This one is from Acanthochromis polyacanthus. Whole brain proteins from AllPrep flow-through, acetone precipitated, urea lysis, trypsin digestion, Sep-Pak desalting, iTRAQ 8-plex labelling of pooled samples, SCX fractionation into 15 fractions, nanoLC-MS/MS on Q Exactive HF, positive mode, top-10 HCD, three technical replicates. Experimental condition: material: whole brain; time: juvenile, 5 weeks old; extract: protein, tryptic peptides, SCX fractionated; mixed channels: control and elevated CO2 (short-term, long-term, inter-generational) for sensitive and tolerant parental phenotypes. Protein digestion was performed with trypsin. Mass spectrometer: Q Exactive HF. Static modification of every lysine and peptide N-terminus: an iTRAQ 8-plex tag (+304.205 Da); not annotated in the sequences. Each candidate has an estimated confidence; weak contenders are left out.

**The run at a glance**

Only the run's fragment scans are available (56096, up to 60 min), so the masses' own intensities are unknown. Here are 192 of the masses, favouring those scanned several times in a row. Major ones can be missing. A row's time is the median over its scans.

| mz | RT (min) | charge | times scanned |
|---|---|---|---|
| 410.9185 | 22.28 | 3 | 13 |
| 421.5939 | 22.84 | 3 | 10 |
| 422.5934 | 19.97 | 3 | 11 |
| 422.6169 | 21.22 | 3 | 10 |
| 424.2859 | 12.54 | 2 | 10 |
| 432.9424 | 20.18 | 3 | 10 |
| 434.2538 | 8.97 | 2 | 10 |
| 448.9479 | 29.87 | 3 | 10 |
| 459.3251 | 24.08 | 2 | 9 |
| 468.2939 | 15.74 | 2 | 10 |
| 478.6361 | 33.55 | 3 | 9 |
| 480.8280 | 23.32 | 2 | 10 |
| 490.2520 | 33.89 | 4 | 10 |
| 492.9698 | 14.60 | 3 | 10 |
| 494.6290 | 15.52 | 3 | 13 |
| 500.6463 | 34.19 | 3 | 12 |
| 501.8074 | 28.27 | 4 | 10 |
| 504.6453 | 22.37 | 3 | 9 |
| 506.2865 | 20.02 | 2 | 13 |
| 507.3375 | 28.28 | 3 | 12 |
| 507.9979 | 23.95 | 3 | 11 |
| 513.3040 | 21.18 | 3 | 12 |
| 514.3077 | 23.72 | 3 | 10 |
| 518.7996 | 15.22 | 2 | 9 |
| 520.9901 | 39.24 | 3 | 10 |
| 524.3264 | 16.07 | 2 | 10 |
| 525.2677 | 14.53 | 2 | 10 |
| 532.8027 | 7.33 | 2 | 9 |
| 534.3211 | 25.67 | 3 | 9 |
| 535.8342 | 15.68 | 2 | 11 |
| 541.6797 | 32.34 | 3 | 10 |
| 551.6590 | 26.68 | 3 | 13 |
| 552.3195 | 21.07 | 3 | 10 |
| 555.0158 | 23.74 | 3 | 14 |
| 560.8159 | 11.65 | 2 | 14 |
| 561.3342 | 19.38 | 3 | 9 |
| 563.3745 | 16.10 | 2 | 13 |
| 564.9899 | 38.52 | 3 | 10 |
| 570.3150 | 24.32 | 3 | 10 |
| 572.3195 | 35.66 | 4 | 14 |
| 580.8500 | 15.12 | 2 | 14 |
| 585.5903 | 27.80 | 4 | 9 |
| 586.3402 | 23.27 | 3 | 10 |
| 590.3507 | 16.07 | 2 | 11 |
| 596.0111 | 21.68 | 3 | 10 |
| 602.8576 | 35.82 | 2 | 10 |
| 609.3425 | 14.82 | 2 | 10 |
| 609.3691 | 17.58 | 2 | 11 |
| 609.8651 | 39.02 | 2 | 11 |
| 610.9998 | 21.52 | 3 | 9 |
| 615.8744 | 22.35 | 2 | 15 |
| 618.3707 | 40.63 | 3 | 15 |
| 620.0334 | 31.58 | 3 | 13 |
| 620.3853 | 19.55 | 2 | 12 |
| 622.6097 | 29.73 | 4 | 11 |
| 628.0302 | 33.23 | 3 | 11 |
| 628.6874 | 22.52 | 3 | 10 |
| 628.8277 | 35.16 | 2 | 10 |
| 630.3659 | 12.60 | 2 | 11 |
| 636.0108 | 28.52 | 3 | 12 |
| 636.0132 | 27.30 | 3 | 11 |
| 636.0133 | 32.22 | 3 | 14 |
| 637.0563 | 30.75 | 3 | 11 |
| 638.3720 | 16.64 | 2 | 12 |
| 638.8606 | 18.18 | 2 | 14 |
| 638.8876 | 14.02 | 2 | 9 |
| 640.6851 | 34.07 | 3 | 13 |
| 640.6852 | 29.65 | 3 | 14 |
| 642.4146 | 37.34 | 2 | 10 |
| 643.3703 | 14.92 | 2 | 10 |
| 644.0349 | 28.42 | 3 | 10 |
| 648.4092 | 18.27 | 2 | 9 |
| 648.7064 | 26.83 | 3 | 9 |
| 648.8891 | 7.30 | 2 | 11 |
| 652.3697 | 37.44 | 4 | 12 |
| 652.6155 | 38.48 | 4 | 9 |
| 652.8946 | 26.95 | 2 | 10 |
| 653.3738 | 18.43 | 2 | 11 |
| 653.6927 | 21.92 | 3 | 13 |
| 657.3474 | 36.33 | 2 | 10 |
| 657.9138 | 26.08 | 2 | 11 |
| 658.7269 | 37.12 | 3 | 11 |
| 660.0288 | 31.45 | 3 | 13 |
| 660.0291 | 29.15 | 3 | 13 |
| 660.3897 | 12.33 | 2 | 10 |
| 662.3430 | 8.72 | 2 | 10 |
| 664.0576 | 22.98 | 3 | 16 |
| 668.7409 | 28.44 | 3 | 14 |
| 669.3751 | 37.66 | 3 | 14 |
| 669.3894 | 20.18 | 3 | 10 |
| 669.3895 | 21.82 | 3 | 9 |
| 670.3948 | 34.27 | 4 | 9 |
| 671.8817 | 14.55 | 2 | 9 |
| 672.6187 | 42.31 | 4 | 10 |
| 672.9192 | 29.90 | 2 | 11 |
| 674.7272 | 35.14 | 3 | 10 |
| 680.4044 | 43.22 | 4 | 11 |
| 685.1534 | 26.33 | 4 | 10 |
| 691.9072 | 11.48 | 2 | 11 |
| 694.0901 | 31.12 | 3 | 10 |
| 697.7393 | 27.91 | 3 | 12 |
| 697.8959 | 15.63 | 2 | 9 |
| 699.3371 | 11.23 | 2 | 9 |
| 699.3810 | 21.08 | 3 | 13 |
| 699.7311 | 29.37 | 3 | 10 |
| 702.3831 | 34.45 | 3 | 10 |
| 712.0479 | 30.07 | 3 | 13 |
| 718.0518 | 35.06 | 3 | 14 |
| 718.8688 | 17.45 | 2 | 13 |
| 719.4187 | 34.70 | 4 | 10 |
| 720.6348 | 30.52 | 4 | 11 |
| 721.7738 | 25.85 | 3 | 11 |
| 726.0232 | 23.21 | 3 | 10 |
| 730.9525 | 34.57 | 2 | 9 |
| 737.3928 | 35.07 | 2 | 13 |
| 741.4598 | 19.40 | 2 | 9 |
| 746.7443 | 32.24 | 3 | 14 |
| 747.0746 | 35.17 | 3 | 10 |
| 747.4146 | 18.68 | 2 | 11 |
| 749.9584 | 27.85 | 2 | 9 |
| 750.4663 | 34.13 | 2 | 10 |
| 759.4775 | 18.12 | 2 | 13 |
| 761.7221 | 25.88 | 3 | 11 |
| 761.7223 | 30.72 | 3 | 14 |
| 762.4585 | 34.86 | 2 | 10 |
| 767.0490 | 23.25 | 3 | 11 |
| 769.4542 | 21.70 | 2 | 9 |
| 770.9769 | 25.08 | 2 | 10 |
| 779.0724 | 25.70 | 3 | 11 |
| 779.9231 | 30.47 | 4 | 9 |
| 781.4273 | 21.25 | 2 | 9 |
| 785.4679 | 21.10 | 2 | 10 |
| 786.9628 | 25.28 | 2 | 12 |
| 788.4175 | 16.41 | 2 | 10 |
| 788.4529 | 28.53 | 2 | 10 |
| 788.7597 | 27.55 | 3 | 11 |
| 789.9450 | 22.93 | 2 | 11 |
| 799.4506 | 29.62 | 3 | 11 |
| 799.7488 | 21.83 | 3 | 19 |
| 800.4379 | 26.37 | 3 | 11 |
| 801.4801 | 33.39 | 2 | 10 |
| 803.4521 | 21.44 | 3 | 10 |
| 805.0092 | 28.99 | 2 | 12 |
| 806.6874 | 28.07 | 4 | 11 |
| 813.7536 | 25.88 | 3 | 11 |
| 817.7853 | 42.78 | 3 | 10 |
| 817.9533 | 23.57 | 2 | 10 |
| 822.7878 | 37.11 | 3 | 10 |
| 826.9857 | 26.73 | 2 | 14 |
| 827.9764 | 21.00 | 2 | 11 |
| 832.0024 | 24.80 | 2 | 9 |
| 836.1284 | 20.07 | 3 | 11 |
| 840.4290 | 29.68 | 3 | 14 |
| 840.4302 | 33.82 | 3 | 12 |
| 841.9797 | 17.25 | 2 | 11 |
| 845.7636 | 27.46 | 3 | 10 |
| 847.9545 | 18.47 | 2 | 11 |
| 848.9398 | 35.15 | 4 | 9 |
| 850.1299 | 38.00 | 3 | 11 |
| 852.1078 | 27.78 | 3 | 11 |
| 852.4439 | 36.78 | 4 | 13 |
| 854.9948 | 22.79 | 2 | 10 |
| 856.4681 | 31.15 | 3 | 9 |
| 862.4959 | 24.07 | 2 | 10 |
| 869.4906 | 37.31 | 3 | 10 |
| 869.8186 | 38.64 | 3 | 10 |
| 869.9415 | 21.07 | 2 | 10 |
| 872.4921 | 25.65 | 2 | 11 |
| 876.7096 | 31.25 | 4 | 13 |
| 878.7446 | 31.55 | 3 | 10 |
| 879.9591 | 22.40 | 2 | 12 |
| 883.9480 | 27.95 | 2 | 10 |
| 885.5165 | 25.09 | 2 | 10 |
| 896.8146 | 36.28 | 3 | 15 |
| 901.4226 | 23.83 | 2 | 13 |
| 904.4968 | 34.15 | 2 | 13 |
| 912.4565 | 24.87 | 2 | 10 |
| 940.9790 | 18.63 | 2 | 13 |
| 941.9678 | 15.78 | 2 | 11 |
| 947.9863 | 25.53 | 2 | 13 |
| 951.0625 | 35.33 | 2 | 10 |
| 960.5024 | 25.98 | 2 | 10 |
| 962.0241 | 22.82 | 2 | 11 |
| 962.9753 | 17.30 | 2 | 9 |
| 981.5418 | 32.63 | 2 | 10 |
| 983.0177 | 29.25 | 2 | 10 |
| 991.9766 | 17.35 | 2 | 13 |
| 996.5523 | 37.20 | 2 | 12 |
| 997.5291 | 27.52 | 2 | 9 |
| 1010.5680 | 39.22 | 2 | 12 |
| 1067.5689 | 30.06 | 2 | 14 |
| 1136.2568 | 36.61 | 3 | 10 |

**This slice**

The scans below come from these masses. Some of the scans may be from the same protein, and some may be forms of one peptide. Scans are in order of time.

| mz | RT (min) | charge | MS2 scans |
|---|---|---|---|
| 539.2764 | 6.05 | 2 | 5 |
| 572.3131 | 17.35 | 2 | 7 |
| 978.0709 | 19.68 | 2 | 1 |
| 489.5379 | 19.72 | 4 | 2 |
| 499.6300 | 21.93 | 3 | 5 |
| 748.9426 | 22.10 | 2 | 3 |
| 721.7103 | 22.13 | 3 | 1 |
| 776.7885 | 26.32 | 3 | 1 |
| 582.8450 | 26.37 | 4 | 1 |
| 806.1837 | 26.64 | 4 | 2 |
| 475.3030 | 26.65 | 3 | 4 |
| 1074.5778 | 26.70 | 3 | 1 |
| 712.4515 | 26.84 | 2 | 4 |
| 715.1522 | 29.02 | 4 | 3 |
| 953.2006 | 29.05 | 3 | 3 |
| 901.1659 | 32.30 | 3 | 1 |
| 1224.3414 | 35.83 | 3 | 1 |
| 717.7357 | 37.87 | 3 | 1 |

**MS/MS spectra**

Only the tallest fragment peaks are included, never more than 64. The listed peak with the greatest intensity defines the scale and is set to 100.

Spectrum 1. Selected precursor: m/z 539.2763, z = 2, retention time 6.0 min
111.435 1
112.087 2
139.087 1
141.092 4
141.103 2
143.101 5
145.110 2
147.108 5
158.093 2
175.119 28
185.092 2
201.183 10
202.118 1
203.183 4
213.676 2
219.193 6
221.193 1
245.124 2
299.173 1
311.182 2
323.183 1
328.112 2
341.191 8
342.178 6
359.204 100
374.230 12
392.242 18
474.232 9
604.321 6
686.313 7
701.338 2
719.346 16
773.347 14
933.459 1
Peak assignments: 112.087 (R-NH3 immonium) | 158.093 (y1-NH3) | 175.119 (y1) | 185.092 (int. PS) | 245.124 (y2-NH3) | 328.112 (int. PDD) | 341.191 (y3-H2O) | 342.178 (y3-NH3) | 359.204 (y3) | 392.242 (b1) | 474.232 (y4) | 604.321 (b3) | 686.313 (y6) | 701.338 (b4-H2O) | 719.346 (b4)
Matches:
* SPDDPSR 98%
Source protein: phosphopyruvate hydratase (A0A3Q1GHD0)

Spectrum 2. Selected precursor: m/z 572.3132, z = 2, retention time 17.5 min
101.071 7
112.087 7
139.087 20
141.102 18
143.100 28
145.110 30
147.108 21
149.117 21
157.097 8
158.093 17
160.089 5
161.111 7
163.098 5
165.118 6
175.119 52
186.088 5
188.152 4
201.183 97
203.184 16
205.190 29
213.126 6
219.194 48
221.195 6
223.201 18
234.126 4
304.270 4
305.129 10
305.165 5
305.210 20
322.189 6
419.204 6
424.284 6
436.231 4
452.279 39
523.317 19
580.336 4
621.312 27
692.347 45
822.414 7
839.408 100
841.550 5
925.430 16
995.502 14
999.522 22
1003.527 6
Peak assignments: 101.071 (Q immonium) | 112.087 (R-NH3 immonium) | 158.093 (y1-NH3) | 175.119 (y1) | 305.165 (y2-NH3) | 305.210 (intact tag) | 322.189 (y2) | 419.204 (y3-NH3) | 424.284 (a1) | 436.231 (y3) | 452.279 (b1) | 523.317 (b2) | 580.336 (b3) | 621.312 (y5) | 692.347 (y6)
Matches:
* FAGQNFR 99%
Source protein: phosphopyruvate hydratase (A0A3Q1GHD0)

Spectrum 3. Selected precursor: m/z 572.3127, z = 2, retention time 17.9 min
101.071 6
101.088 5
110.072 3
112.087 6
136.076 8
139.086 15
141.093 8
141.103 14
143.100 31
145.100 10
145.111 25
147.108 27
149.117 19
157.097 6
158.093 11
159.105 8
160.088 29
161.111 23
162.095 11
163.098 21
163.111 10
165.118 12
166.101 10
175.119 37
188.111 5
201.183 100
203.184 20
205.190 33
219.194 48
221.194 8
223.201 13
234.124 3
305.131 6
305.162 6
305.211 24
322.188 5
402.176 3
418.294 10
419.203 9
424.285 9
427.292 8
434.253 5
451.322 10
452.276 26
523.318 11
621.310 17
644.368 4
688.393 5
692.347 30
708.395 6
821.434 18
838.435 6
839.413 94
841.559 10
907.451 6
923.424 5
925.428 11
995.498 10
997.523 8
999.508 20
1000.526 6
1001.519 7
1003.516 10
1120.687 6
The same precursor as scan 2 and at about the same time. Shared peaks include scan 2's b1, b2, y1, y2, y5 and y6.
Peak assignments: 101.071 (Q immonium) | 112.087 (R-NH3 immonium) | 158.093 (y1-NH3) | 175.119 (y1) | 305.162 (y2-NH3) | 305.211 (intact tag) | 322.188 (y2) | 419.203 (y3-NH3) | 424.285 (a1) | 452.276 (b1) | 523.318 (b2) | 621.310 (y5) | 692.347 (y6) | 708.395 (b4)
Matches:
* FAGQNFR 99%
Source protein: phosphopyruvate hydratase (A0A3Q1GHD0)

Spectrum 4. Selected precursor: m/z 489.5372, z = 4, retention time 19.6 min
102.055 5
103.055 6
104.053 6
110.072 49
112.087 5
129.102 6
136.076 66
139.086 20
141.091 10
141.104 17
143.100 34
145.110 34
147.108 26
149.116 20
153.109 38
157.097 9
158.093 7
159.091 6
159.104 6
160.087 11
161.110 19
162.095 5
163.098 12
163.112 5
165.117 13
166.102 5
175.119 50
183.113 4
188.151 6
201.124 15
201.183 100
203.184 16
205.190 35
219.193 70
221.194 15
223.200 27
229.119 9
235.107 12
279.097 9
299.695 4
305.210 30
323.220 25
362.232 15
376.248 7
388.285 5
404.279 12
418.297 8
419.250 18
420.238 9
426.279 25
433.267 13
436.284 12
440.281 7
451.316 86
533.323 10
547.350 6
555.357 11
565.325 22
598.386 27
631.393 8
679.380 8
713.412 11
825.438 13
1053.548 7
Peak assignments: 136.076 (Y immonium) | 299.695 (y2++) | 305.210 (intact tag) | 362.232 (b1) | 419.250 (b2) | 426.279 (b3++) | 451.316 (y1) | 565.325 (b5++) | 598.386 (y2) | 679.380 (b7++) | 713.412 (y3)
Matches:
* GGKYDLDFK 99%
Source protein: phosphopyruvate hydratase (A0A3Q1GHD0)

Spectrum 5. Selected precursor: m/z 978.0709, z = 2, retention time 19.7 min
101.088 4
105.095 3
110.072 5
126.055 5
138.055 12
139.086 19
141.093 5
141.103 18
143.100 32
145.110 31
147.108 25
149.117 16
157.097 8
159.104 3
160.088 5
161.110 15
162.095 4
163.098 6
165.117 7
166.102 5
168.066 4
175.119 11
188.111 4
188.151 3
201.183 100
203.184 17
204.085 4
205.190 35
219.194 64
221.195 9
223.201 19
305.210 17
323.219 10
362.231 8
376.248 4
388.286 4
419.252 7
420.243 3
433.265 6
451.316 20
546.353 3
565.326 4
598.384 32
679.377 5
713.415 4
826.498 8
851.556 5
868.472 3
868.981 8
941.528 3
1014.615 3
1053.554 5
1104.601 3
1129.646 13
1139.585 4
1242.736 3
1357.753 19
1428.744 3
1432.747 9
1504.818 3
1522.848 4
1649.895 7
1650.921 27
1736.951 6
Same neutral mass as scan 4, at another charge and at about the same time. Shared peaks include scan 4's b1, b2, b5++, b7++, y1, y2 and y3.
Peak assignments: 305.210 (intact tag) | 362.231 (b1) | 419.252 (b2) | 451.316 (y1) | 565.326 (b5++) | 598.384 (y2) | 679.377 (b7++) | 713.415 (y3) | 826.498 (y4) | 851.556 (b3) | 941.528 (y5) | 1014.615 (b4) | 1104.601 (y6) | 1129.646 (b5) | 1242.736 (b6) | 1357.753 (b7) | 1504.818 (b8)
Matches:
* GGKYDLDFK 99%
Source protein: phosphopyruvate hydratase (A0A3Q1GHD0)

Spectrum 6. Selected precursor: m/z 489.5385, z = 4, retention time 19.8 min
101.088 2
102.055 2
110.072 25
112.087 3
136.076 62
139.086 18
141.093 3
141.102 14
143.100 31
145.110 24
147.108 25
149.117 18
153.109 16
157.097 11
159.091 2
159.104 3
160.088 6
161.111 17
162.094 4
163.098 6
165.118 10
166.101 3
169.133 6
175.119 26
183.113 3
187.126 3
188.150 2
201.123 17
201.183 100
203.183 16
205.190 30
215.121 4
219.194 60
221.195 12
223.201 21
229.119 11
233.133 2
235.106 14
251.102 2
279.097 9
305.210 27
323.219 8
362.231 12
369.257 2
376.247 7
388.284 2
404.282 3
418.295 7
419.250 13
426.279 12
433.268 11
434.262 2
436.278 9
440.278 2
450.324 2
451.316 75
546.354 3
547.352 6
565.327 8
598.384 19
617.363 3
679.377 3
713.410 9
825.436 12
The same neutral mass as scan 5, in a different charge state and at about the same time. Shared peaks include that scan's b1, b2, b5++, b7++, y1, y2 and y3.
Peak assignments: 136.076 (Y immonium) | 305.210 (intact tag) | 362.231 (b1) | 419.250 (b2) | 426.279 (b3++) | 451.316 (y1) | 565.327 (b5++) | 598.384 (y2) | 679.377 (b7++) | 713.410 (y3)
Matches:
* GGKYDLDFK 99%
Source protein: phosphopyruvate hydratase (A0A3Q1GHD0)

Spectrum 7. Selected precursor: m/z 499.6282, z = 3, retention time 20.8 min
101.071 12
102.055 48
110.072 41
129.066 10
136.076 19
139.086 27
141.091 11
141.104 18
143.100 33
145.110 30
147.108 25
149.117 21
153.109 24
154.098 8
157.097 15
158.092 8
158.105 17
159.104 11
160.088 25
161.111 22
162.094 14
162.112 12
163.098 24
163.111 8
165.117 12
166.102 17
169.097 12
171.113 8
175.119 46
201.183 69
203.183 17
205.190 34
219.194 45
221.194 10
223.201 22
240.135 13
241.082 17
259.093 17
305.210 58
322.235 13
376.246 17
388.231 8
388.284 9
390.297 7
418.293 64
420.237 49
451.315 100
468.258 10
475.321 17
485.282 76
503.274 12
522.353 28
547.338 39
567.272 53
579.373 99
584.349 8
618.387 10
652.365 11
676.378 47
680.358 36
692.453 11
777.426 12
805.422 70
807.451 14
Peak assignments: 102.055 (E immonium) | 305.210 (intact tag) | 390.297 (a1) | 418.293 (b1) | 451.315 (y1) | 522.353 (y2) | 547.338 (b2) | 579.373 (y3) | 676.378 (b3) | 692.453 (y4) | 777.426 (a4) | 805.422 (b4)
Matches:
* IEEELGAK 99%
Source protein: phosphopyruvate hydratase (A0A3Q1GHD0)

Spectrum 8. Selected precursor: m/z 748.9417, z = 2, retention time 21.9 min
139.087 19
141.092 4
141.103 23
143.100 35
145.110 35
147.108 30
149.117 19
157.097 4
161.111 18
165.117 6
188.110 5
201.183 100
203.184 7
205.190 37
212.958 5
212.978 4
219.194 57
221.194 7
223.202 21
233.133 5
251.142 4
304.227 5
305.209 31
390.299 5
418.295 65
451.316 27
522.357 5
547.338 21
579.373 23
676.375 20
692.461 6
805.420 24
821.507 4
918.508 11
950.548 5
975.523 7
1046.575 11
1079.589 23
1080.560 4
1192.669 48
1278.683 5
Same neutral mass as scan 7, at another charge. The peaks in common include that scan's b1, b2, b3, b4, y1, y2, y3 and y4.
Peak assignments: 305.209 (intact tag) | 390.299 (a1) | 418.295 (b1) | 451.316 (y1) | 522.357 (y2) | 547.338 (b2) | 579.373 (y3) | 676.375 (b3) | 692.461 (y4) | 805.420 (b4) | 821.507 (y5) | 918.508 (b5) | 950.548 (y6) | 975.523 (b6) | 1046.575 (b7) | 1079.589 (y7)
Matches:
* IEEELGAK 99%
Source protein: phosphopyruvate hydratase (A0A3Q1GHD0)

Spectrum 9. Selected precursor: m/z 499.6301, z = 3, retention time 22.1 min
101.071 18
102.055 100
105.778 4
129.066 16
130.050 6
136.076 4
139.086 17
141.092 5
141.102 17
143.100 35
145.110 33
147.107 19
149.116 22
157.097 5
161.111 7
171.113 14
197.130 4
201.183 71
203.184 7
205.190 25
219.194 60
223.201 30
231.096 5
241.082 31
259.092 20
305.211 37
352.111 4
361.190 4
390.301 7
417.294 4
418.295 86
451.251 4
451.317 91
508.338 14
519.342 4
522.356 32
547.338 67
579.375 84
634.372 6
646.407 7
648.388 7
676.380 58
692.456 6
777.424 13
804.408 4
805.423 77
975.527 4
The same neutral mass as scan 8, in a different charge state and at about the same time. The peaks in common include that scan's b2, b3, b4, b6, y1, y2, y3 and y4.
Peak assignments: 101.071 (int. GA-CO) | 102.055 (E immonium) | 129.066 (int. GA) | 171.113 (int. LG) | 231.096 (int. EE-CO) | 241.082 (int. EE-H2O) | 259.092 (int. EE) | 305.211 (intact tag) | 390.301 (a1) | 418.295 (b1) | 451.317 (y1) | 519.342 (a2) | 522.356 (y2) | 547.338 (b2) | 579.375 (y3) | 648.388 (a3) | 676.380 (b3) | 692.456 (y4) | 777.424 (a4) | 805.423 (b4) | 975.527 (b6)
Matches:
* IEEELGAK 99%
Source protein: phosphopyruvate hydratase (A0A3Q1GHD0)

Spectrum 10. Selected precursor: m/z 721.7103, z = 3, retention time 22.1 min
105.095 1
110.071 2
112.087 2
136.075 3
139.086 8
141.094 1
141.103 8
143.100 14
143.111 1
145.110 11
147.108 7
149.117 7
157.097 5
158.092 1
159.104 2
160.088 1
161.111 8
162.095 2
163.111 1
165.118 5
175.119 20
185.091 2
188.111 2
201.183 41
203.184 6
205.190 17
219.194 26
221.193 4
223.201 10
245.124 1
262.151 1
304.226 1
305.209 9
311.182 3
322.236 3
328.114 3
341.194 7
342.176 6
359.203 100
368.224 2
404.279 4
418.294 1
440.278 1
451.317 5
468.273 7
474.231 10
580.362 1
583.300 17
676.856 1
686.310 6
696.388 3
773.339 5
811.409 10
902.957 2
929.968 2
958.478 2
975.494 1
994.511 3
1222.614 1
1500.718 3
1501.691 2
Compared with scan 1, this peptide measures about 1085.57 Da heavier. The peaks in common include scan 1's y1, y3, y4 and y6.
Peak assignments: 112.087 (R-NH3 immonium) | 136.075 (Y immonium) | 157.097 (int. SP-CO) | 158.092 (y1-NH3) | 175.119 (y1) | 185.091 (int. SP) | 245.124 (y2-NH3) | 262.151 (y2) | 305.209 (intact tag) | 328.114 (int. PDD) | 341.194 (y3-H2O) | 342.176 (y3-NH3) | 359.203 (y3) | 440.278 (a1) | 468.273 (b1) | 474.231 (y4) | 583.300 (b2) | 676.856 (y9++) | 686.310 (y6) | 696.388 (b3) | 773.339 (y7) | 811.409 (b4) | 902.957 (b10++) | 958.478 (b5)
Matches:
* YDLDFKSPDDPSR 99%
Source protein: phosphopyruvate hydratase (A0A3Q1GHD0)

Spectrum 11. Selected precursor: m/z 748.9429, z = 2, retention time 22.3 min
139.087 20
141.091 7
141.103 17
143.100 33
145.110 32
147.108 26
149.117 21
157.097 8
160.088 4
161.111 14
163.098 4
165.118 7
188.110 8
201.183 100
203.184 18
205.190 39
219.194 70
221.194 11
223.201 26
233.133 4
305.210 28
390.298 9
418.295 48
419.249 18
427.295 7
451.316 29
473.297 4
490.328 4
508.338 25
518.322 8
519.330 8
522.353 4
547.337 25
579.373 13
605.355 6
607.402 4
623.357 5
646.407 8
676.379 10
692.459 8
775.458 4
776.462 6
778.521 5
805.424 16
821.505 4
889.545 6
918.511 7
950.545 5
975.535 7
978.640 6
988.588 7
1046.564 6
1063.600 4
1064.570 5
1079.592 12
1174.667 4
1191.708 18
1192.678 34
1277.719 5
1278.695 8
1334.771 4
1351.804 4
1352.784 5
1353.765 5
The same precursor as scan 8 and at about the same time. Shared peaks include that scan's b7, y1, y2, y3, y4, y5, y6 and y7.
Peak assignments: 305.210 (intact tag) | 390.298 (a1) | 418.295 (b1) | 451.316 (y1) | 522.353 (y2) | 547.337 (b2) | 579.373 (y3) | 676.379 (b3) | 692.459 (y4) | 805.424 (b4) | 821.505 (y5) | 918.511 (b5) | 950.545 (y6) | 975.535 (b6) | 1046.564 (b7) | 1079.592 (y7)
Matches:
* IEEELGAK 99%
Source protein: phosphopyruvate hydratase (A0A3Q1GHD0)

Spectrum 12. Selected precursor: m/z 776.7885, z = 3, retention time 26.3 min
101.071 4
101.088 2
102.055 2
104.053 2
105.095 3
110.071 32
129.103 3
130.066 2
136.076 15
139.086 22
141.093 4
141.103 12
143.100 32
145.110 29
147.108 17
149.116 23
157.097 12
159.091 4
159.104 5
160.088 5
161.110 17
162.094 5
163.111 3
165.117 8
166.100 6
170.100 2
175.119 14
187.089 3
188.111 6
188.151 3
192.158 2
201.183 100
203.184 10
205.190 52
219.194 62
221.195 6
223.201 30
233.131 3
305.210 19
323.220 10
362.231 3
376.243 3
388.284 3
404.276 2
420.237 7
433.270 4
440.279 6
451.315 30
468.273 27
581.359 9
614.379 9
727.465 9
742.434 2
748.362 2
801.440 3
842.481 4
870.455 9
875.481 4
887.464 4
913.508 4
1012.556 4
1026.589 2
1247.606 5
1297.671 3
Peak assignments: 136.076 (Y immonium) | 305.210 (intact tag) | 440.279 (a1) | 451.315 (y1) | 468.273 (b1) | 581.359 (b2) | 614.379 (y2) | 727.465 (y3) | 801.440 (b9++) | 842.481 (y4) | 870.455 (b5) | 913.508 (y5) | 1026.589 (y6)
Matches:
* YISSDKLADLYK 99%
Source protein: phosphopyruvate hydratase (A0A3Q1GHD0)

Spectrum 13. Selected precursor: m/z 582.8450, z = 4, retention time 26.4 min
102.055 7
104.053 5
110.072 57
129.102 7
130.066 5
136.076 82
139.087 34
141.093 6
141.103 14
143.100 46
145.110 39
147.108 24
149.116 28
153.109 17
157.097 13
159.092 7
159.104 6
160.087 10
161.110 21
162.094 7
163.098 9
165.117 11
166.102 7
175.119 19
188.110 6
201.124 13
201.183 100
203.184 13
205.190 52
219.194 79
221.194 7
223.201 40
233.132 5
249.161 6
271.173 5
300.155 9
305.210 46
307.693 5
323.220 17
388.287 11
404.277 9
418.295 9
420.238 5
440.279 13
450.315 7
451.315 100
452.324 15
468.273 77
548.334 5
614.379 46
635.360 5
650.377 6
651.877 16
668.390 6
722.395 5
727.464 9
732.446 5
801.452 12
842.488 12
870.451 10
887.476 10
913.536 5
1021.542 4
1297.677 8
The same neutral mass as scan 12, in a different charge state and at about the same time. The peaks in common include scan 12's b1, b5, b9++, y1, y2, y3 and y4.
Peak assignments: 136.076 (Y immonium) | 300.155 (int. LAD) | 305.210 (intact tag) | 307.693 (y2++) | 440.279 (a1) | 451.315 (y1) | 468.273 (b1) | 614.379 (y2) | 635.360 (int. SDK) | 650.377 (b3-H2O) | 651.877 (b6++) | 668.390 (b3) | 722.395 (int. SSDK) | 727.464 (y3) | 801.452 (b9++) | 842.488 (y4) | 870.451 (b5) | 913.536 (y5)
Matches:
* YISSDKLADLYK 99%
Source protein: phosphopyruvate hydratase (A0A3Q1GHD0)

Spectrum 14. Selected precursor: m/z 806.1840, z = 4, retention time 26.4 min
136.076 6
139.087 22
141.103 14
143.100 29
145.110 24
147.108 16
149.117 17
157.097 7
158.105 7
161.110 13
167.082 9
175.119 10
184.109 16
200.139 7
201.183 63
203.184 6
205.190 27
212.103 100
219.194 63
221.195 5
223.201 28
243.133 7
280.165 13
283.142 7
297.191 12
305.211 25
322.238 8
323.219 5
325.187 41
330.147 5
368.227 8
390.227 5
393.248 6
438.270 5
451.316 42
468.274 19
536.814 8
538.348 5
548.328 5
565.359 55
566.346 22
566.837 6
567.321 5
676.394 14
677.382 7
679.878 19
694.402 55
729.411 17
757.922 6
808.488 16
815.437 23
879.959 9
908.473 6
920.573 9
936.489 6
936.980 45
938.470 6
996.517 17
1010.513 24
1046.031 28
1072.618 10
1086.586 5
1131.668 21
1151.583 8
Peak assignments: 136.076 (Y immonium) | 283.142 (int. APN) | 305.211 (intact tag) | 325.187 (int. PNI) | 438.270 (int. PNIL) | 451.316 (y1) | 468.274 (b1) | 536.814 (b4++) | 548.328 (y2-NH3) | 565.359 (y2) | 676.394 (y3-H2O) | 677.382 (y3-NH3) | 679.878 (b7++) | 694.402 (y3) | 729.411 (b8++) | 757.922 (b9++) | 815.437 (b10++) | 879.959 (b11++) | 908.473 (b12++) | 920.573 (y5) | 936.980 (b13++) | 1010.513 (b14++) | 1046.031 (b15++) | 1072.618 (b4) | 1131.668 (y7) | 1151.583 (b17++)
Matches:
* YGKDATNVGDEGGFAPNILENK 99%
Source protein: phosphopyruvate hydratase (A0A3Q1GHD0)

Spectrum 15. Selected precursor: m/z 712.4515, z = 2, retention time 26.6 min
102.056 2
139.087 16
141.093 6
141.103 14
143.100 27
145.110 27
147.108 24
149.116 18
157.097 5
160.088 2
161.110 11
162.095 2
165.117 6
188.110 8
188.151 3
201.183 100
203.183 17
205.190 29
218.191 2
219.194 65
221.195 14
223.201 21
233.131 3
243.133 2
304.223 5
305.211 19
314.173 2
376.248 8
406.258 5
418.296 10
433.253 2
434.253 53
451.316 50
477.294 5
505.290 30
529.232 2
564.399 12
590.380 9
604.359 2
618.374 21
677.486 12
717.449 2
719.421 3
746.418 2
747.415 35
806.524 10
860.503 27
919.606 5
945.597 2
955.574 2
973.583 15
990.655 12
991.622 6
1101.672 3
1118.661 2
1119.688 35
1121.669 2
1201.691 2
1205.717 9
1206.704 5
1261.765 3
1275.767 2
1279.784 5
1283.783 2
Peak assignments: 102.056 (E immonium) | 305.211 (intact tag) | 406.258 (a1) | 434.253 (b1) | 451.316 (y1) | 477.294 (a2) | 505.290 (b2) | 564.399 (y2) | 590.380 (a3) | 618.374 (b3) | 677.486 (y3) | 719.421 (a4) | 747.415 (b4) | 806.524 (y4) | 860.503 (b5) | 919.606 (y5) | 955.574 (b6-H2O) | 973.583 (b6) | 990.655 (y6)
Matches:
* EALELLK 50%
* EALELIK 50%
Source protein: phosphopyruvate hydratase (A0A3Q1GHD0)

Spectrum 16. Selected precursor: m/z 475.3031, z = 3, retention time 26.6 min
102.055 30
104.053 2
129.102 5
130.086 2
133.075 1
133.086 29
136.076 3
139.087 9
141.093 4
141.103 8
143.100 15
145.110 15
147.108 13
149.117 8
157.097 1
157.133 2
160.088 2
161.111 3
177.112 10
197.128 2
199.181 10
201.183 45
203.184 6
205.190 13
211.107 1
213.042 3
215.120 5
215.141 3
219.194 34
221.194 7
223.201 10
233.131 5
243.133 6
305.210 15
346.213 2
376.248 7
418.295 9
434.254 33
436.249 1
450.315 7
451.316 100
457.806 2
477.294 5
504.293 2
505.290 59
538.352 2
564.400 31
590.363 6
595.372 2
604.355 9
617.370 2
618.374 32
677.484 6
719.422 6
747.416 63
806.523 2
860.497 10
Peak assignments: 102.055 (E immonium) | 243.133 (int. LE) | 305.210 (intact tag) | 434.254 (b1) | 451.316 (y1) | 477.294 (a2) | 505.290 (b2) | 564.400 (y2) | 618.374 (b3) | 677.484 (y3) | 719.422 (a4) | 747.416 (b4) | 806.523 (y4) | 860.497 (b5)
Matches:
* EALELLK 50%
* EALELIK 50%
Source protein: phosphopyruvate hydratase (A0A3Q1GHD0)

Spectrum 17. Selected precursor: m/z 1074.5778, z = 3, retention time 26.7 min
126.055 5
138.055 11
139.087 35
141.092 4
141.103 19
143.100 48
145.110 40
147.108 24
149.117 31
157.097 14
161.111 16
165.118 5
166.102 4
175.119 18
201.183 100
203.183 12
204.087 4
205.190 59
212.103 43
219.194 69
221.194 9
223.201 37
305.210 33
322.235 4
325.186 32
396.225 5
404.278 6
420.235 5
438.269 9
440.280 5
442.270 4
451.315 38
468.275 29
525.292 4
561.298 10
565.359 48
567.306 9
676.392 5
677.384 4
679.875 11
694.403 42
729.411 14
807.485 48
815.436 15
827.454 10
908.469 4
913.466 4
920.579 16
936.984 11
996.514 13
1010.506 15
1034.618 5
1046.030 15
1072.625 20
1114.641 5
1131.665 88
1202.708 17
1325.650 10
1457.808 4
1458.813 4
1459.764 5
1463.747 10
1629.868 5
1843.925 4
Same neutral mass as scan 14, at another charge and at about the same time. The peaks in common include scan 14's b13++, b14++, b15++, y1, y2, y3, y5 and y7.
Peak assignments: 305.210 (intact tag) | 325.186 (int. PNI) | 396.225 (int. APNI) | 438.269 (int. PNIL) | 440.280 (a1) | 451.315 (y1) | 468.275 (b1) | 525.292 (b2) | 565.359 (y2) | 676.392 (y3-H2O) | 677.384 (y3-NH3) | 679.875 (b7++) | 694.403 (y3) | 729.411 (b8++) | 807.485 (y4) | 815.436 (b10++) | 908.469 (b12++) | 920.579 (y5) | 936.984 (b13++) | 1010.506 (b14++) | 1034.618 (y6) | 1046.030 (b15++) | 1072.625 (b4) | 1114.641 (y7-NH3) | 1131.665 (y7) | 1202.708 (y8) | 1457.808 (b8) | 1458.813 (b8 13C) | 1629.868 (b10)
Matches:
* YGKDATNVGDEGGFAPNILENK 99%
Source protein: phosphopyruvate hydratase (A0A3Q1GHD0)

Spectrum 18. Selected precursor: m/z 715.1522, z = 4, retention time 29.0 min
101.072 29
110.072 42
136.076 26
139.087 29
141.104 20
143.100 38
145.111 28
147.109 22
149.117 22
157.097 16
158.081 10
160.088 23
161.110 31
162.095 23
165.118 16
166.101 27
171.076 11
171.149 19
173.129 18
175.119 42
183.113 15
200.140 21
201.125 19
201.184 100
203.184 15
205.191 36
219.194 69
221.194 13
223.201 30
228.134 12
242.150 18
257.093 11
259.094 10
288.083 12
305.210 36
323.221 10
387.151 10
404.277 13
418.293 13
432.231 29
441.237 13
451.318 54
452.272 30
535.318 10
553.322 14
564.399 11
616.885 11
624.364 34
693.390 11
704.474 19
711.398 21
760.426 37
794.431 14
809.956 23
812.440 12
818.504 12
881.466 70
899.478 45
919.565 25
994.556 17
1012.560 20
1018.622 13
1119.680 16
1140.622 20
Peak assignments: 101.072 (Q immonium) | 175.119 (y1) | 288.083 (int. GDD) | 387.151 (int. VGDD) | 535.318 (b2-H2O) | 553.322 (b2) | 616.885 (y8++) | 624.364 (b3) | 693.390 (b4-H2O) | 704.474 (y3) | 711.398 (b4) | 760.426 (y11++) | 794.431 (b5-H2O) | 809.956 (y12++) | 812.440 (b5) | 818.504 (y4) | 881.466 (b6-H2O) | 899.478 (b6) | 919.565 (y5) | 994.556 (b7-H2O) | 1012.560 (b7) | 1018.622 (y6) | 1119.680 (y7) | 1140.622 (b8)
Matches:
* FTASTSIQVVGDDLTVTNPKR 99%
Source protein: phosphopyruvate hydratase (A0A3Q1GHD0)

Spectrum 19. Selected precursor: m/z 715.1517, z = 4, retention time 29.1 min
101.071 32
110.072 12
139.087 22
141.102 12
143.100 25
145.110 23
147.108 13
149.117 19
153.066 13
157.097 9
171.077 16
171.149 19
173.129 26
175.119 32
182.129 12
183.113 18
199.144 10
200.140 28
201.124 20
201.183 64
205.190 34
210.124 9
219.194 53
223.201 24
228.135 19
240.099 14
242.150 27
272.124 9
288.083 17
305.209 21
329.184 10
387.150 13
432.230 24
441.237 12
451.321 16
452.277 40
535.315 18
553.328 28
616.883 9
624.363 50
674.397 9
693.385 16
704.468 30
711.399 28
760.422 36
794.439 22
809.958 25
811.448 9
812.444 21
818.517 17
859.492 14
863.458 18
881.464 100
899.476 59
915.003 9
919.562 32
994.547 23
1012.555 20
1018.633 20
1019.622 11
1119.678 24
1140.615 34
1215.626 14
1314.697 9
Same precursor as scan 18 and at about the same time. The peaks in common include scan 18's y3, y4, y5, y6, y7, y8++, y11++ and y12++.
Peak assignments: 101.071 (Q immonium) | 157.097 (int. VG) | 171.149 (int. VV-CO) | 173.129 (int. SI-CO) | 175.119 (y1) | 183.113 (int. SI-H2O) | 199.144 (int. VV) | 200.140 (int. QV-CO) | 201.124 (int. SI) | 228.135 (int. QV) | 242.150 (int. IQ) | 272.124 (int. VGD) | 288.083 (int. GDD) | 329.184 (int. SIQ) | 387.150 (int. VGDD) | 452.277 (b1) | 535.315 (b2-H2O) | 553.328 (b2) | 616.883 (y8++) | 624.363 (b3) | 674.397 (y9++) | 693.385 (b4-H2O) | 704.468 (y3) | 711.399 (b4) | 760.422 (y11++) | 794.439 (b5-H2O) | 809.958 (y12++) | 812.444 (b5) | 818.517 (y4) | 859.492 (y13++) | 881.464 (b6-H2O) | 899.476 (b6) | 915.003 (y14-NH3++) | 919.562 (y5) | 994.547 (b7-H2O) | 1012.555 (b7) | 1018.633 (y6) | 1119.678 (y7) | 1140.615 (b8)
Matches:
* FTASTSIQVVGDDLTVTNPKR 99%
Source protein: phosphopyruvate hydratase (A0A3Q1GHD0)

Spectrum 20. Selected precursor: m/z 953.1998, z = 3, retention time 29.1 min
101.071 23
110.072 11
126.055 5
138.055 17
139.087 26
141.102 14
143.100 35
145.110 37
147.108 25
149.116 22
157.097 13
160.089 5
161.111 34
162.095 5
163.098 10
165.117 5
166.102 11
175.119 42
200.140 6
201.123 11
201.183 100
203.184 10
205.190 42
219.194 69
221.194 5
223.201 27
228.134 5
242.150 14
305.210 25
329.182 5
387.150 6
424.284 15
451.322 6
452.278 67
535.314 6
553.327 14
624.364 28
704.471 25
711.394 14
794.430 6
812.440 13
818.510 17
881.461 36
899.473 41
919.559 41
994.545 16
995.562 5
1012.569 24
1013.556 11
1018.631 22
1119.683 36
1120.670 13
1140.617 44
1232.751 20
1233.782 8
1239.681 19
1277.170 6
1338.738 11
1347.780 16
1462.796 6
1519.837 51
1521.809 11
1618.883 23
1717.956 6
Same neutral mass as scan 19, at another charge and at about the same time. The peaks in common include scan 19's b7, b8, y1, y3, y4, y5, y6 and y7.
Peak assignments: 101.071 (Q immonium) | 157.097 (int. VG) | 175.119 (y1) | 200.140 (int. QV-CO) | 201.123 (int. SI) | 228.134 (int. QV) | 242.150 (int. IQ) | 305.210 (intact tag) | 329.182 (int. SIQ) | 387.150 (int. VGDD) | 424.284 (a1) | 452.278 (b1) | 535.314 (b2-H2O) | 553.327 (b2) | 624.364 (b3) | 704.471 (y3) | 711.394 (b4) | 794.430 (b5-H2O) | 812.440 (b5) | 818.510 (y4) | 881.461 (b6-H2O) | 899.473 (b6) | 919.559 (y5) | 994.545 (b7-H2O) | 1012.569 (b7) | 1018.631 (y6) | 1119.683 (y7) | 1140.617 (b8) | 1232.751 (y8) | 1239.681 (b9) | 1338.738 (b10) | 1347.780 (y9) | 1462.796 (y10) | 1519.837 (y11) | 1618.883 (y12) | 1717.956 (y13)
Matches:
* FTASTSIQVVGDDLTVTNPKR 99%
Source protein: phosphopyruvate hydratase (A0A3Q1GHD0)

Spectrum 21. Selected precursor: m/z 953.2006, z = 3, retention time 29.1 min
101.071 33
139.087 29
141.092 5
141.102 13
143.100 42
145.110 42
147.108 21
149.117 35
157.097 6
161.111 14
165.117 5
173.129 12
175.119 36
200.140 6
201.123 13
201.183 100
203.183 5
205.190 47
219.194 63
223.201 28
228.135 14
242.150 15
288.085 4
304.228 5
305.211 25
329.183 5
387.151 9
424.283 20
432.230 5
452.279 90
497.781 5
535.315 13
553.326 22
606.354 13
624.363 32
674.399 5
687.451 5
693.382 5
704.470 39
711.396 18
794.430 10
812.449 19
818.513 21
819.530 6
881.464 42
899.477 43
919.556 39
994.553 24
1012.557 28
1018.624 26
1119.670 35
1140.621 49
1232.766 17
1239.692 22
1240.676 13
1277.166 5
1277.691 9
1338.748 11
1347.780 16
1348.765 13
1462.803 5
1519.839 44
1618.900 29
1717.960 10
The same neutral mass as scan 18, in a different charge state and at about the same time. Recurring here: that scan's b7, b8, y1, y3, y4, y5, y6 and y7.
Peak assignments: 101.071 (Q immonium) | 157.097 (int. VG) | 173.129 (int. SI-CO) | 175.119 (y1) | 200.140 (int. QV-CO) | 201.123 (int. SI) | 228.135 (int. QV) | 242.150 (int. IQ) | 305.211 (intact tag) | 329.183 (int. SIQ) | 387.151 (int. VGDD) | 424.283 (a1) | 452.279 (b1) | 535.315 (b2-H2O) | 553.326 (b2) | 606.354 (b3-H2O) | 624.363 (b3) | 674.399 (y9++) | 687.451 (y3-NH3) | 693.382 (b4-H2O) | 704.470 (y3) | 711.396 (b4) | 794.430 (b5-H2O) | 812.449 (b5) | 818.513 (y4) | 881.464 (b6-H2O) | 899.477 (b6) | 919.556 (y5) | 994.553 (b7-H2O) | 1012.557 (b7) | 1018.624 (y6) | 1119.670 (y7) | 1140.621 (b8) | 1232.766 (y8) | 1239.692 (b9) | 1338.748 (b10) | 1347.780 (y9) | 1462.803 (y10) | 1519.839 (y11) | 1618.900 (y12) | 1717.960 (y13)
Matches:
* FTASTSIQVVGDDLTVTNPKR 99%
Source protein: phosphopyruvate hydratase (A0A3Q1GHD0)

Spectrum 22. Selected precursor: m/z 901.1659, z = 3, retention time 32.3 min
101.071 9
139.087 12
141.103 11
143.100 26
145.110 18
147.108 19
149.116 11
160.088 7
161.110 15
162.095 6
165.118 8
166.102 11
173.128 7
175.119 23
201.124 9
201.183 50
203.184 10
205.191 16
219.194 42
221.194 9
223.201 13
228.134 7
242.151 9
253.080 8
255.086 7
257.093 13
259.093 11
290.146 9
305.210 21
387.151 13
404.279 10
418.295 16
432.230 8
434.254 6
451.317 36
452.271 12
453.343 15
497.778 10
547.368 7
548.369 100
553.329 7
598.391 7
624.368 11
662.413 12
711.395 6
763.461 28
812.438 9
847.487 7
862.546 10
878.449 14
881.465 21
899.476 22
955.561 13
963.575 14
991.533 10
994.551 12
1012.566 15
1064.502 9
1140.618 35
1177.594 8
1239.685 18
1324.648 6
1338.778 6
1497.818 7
Compared with scan 20, this peptide measures about 156.10 Da lighter. Recurring here: scan 20's b2, b3, b4, b5, b6, b7, b8 and b9. Shifted by that mass: scan 20's y3 to 548.369 (y2 here), y4 to 662.413 (y3 here), y5 to 763.461 (y4 here), y7 to 963.575 (y6 here).
Peak assignments: 101.071 (Q immonium) | 305.210 (intact tag) | 387.151 (int. VGDD) | 451.317 (y1) | 548.369 (y2) | 553.329 (b2) | 624.368 (b3) | 662.413 (y3) | 711.395 (b4) | 763.461 (y4) | 812.438 (b5) | 881.465 (b6-H2O) | 899.476 (b6) | 963.575 (y6) | 994.551 (b7-H2O) | 1012.566 (b7) | 1140.618 (b8) | 1239.685 (b9)
Matches:
* FTASTSIQVVGDDLTVTNPK 99%
Source protein: phosphopyruvate hydratase (A0A3Q1GHD0)

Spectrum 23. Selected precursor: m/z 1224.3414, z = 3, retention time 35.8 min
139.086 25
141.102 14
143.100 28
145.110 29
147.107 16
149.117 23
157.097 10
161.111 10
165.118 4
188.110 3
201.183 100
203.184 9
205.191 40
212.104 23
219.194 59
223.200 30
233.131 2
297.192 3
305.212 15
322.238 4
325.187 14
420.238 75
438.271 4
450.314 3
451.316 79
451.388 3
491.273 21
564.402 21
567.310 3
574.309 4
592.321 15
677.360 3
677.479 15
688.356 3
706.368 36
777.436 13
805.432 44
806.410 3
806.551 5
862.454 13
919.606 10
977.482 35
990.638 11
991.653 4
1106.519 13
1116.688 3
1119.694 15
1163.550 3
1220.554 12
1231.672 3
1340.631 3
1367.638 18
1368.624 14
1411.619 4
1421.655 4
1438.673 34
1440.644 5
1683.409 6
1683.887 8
Peak assignments: 157.097 (int. VG) | 212.104 (int. PN) | 305.212 (intact tag) | 325.187 (int. PNI) | 420.238 (b1) | 438.271 (int. PNIL) | 451.316 (y1) | 491.273 (b2) | 564.402 (y2) | 567.310 (int. PNILE) | 574.309 (b3-H2O) | 592.321 (b3) | 677.479 (y3) | 688.356 (b4-H2O) | 706.368 (b4) | 777.436 (a5) | 805.432 (b5) | 862.454 (b6) | 919.606 (y5) | 977.482 (b7) | 990.638 (y6) | 1106.519 (b8) | 1116.688 (y14++) | 1119.694 (y7) | 1163.550 (b9) | 1220.554 (b10) | 1367.638 (b11) | 1421.655 (b12-NH3) | 1438.673 (b12)
Matches:
* DATNVGDEGGFAPNILENKEALELLK picked at isotope +1 95%
Source protein: phosphopyruvate hydratase (A0A3Q1GHD0)

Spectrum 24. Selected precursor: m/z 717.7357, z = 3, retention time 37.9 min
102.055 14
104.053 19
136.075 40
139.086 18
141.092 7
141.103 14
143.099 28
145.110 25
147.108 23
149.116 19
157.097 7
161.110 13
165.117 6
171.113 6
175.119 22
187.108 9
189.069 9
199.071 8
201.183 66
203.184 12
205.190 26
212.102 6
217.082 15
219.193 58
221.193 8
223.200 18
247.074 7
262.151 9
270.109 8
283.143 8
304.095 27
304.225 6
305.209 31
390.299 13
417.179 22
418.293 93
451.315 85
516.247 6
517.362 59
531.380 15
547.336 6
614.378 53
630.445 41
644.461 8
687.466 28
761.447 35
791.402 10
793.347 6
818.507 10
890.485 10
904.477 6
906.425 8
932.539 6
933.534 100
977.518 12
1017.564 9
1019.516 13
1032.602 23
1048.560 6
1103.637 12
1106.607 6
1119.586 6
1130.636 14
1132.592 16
Peak assignments: 102.055 (E immonium) | 104.053 (M immonium) | 136.075 (Y immonium) | 171.113 (int. IG) | 189.069 (int. GM) | 199.071 (int. SE-H2O) | 217.082 (int. SE) | 247.074 (int. MD) | 304.095 (int. GMD) | 305.209 (intact tag) | 390.299 (a1) | 417.179 (int. IGMD) | 418.293 (b1) | 451.315 (y1) | 517.362 (b2) | 614.378 (y2) | 630.445 (b3) | 687.466 (b4) | 761.447 (y3) | 818.507 (b5) | 890.485 (y4) | 933.534 (b6) | 977.518 (y5) | 1032.602 (b7) | 1048.560 (y6) | 1103.637 (b8) | 1119.586 (y7)
Matches:
* IVIGMDVAASEFYK 99%
Source protein: phosphopyruvate hydratase (A0A3Q1GHD0)

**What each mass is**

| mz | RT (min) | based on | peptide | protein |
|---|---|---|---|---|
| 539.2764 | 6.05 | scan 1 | SPDDPSR | phosphopyruvate hydratase (A0A3Q1GHD0) |
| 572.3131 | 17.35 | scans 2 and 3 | FAGQNFR | phosphopyruvate hydratase (A0A3Q1GHD0) |
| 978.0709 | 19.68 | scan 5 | GGKYDLDFK | phosphopyruvate hydratase (A0A3Q1GHD0) |
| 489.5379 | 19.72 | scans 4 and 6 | GGKYDLDFK | phosphopyruvate hydratase (A0A3Q1GHD0) |
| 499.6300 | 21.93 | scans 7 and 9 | IEEELGAK | phosphopyruvate hydratase (A0A3Q1GHD0) |
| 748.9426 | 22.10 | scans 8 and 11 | IEEELGAK | phosphopyruvate hydratase (A0A3Q1GHD0) |
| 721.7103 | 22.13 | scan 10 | YDLDFKSPDDPSR | phosphopyruvate hydratase (A0A3Q1GHD0) |
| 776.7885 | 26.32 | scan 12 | YISSDKLADLYK | phosphopyruvate hydratase (A0A3Q1GHD0) |
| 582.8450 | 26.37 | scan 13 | YISSDKLADLYK | phosphopyruvate hydratase (A0A3Q1GHD0) |
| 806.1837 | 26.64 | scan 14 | YGKDATNVGDEGGFAPNILENK | phosphopyruvate hydratase (A0A3Q1GHD0) |
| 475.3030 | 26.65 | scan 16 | EALELLK (I or L uncertain) | phosphopyruvate hydratase (A0A3Q1GHD0) |
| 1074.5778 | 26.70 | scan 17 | YGKDATNVGDEGGFAPNILENK | phosphopyruvate hydratase (A0A3Q1GHD0) |
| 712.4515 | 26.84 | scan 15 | EALELLK (I or L uncertain) | phosphopyruvate hydratase (A0A3Q1GHD0) |
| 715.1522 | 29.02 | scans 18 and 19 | FTASTSIQVVGDDLTVTNPKR | phosphopyruvate hydratase (A0A3Q1GHD0) |
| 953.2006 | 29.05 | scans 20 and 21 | FTASTSIQVVGDDLTVTNPKR | phosphopyruvate hydratase (A0A3Q1GHD0) |
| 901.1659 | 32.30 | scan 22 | FTASTSIQVVGDDLTVTNPK | phosphopyruvate hydratase (A0A3Q1GHD0) |
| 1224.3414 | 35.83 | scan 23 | DATNVGDEGGFAPNILENKEALELLK picked at isotope +1 | phosphopyruvate hydratase (A0A3Q1GHD0) |
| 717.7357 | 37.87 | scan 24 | IVIGMDVAASEFYK | phosphopyruvate hydratase (A0A3Q1GHD0) |

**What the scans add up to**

- Scans 1, 2, 3, 4, 5, 6, 7, 8, 9, 10, 11, 12, 13, 14, 15, 16, 17, 18, 19, 20, 21, 22, 23 and 24: 12 peptides of phosphopyruvate hydratase (A0A3Q1GHD0). These scans cover residues 223-251, 263-304, 330-350, 436-443 and 446-452 of its 455 residues.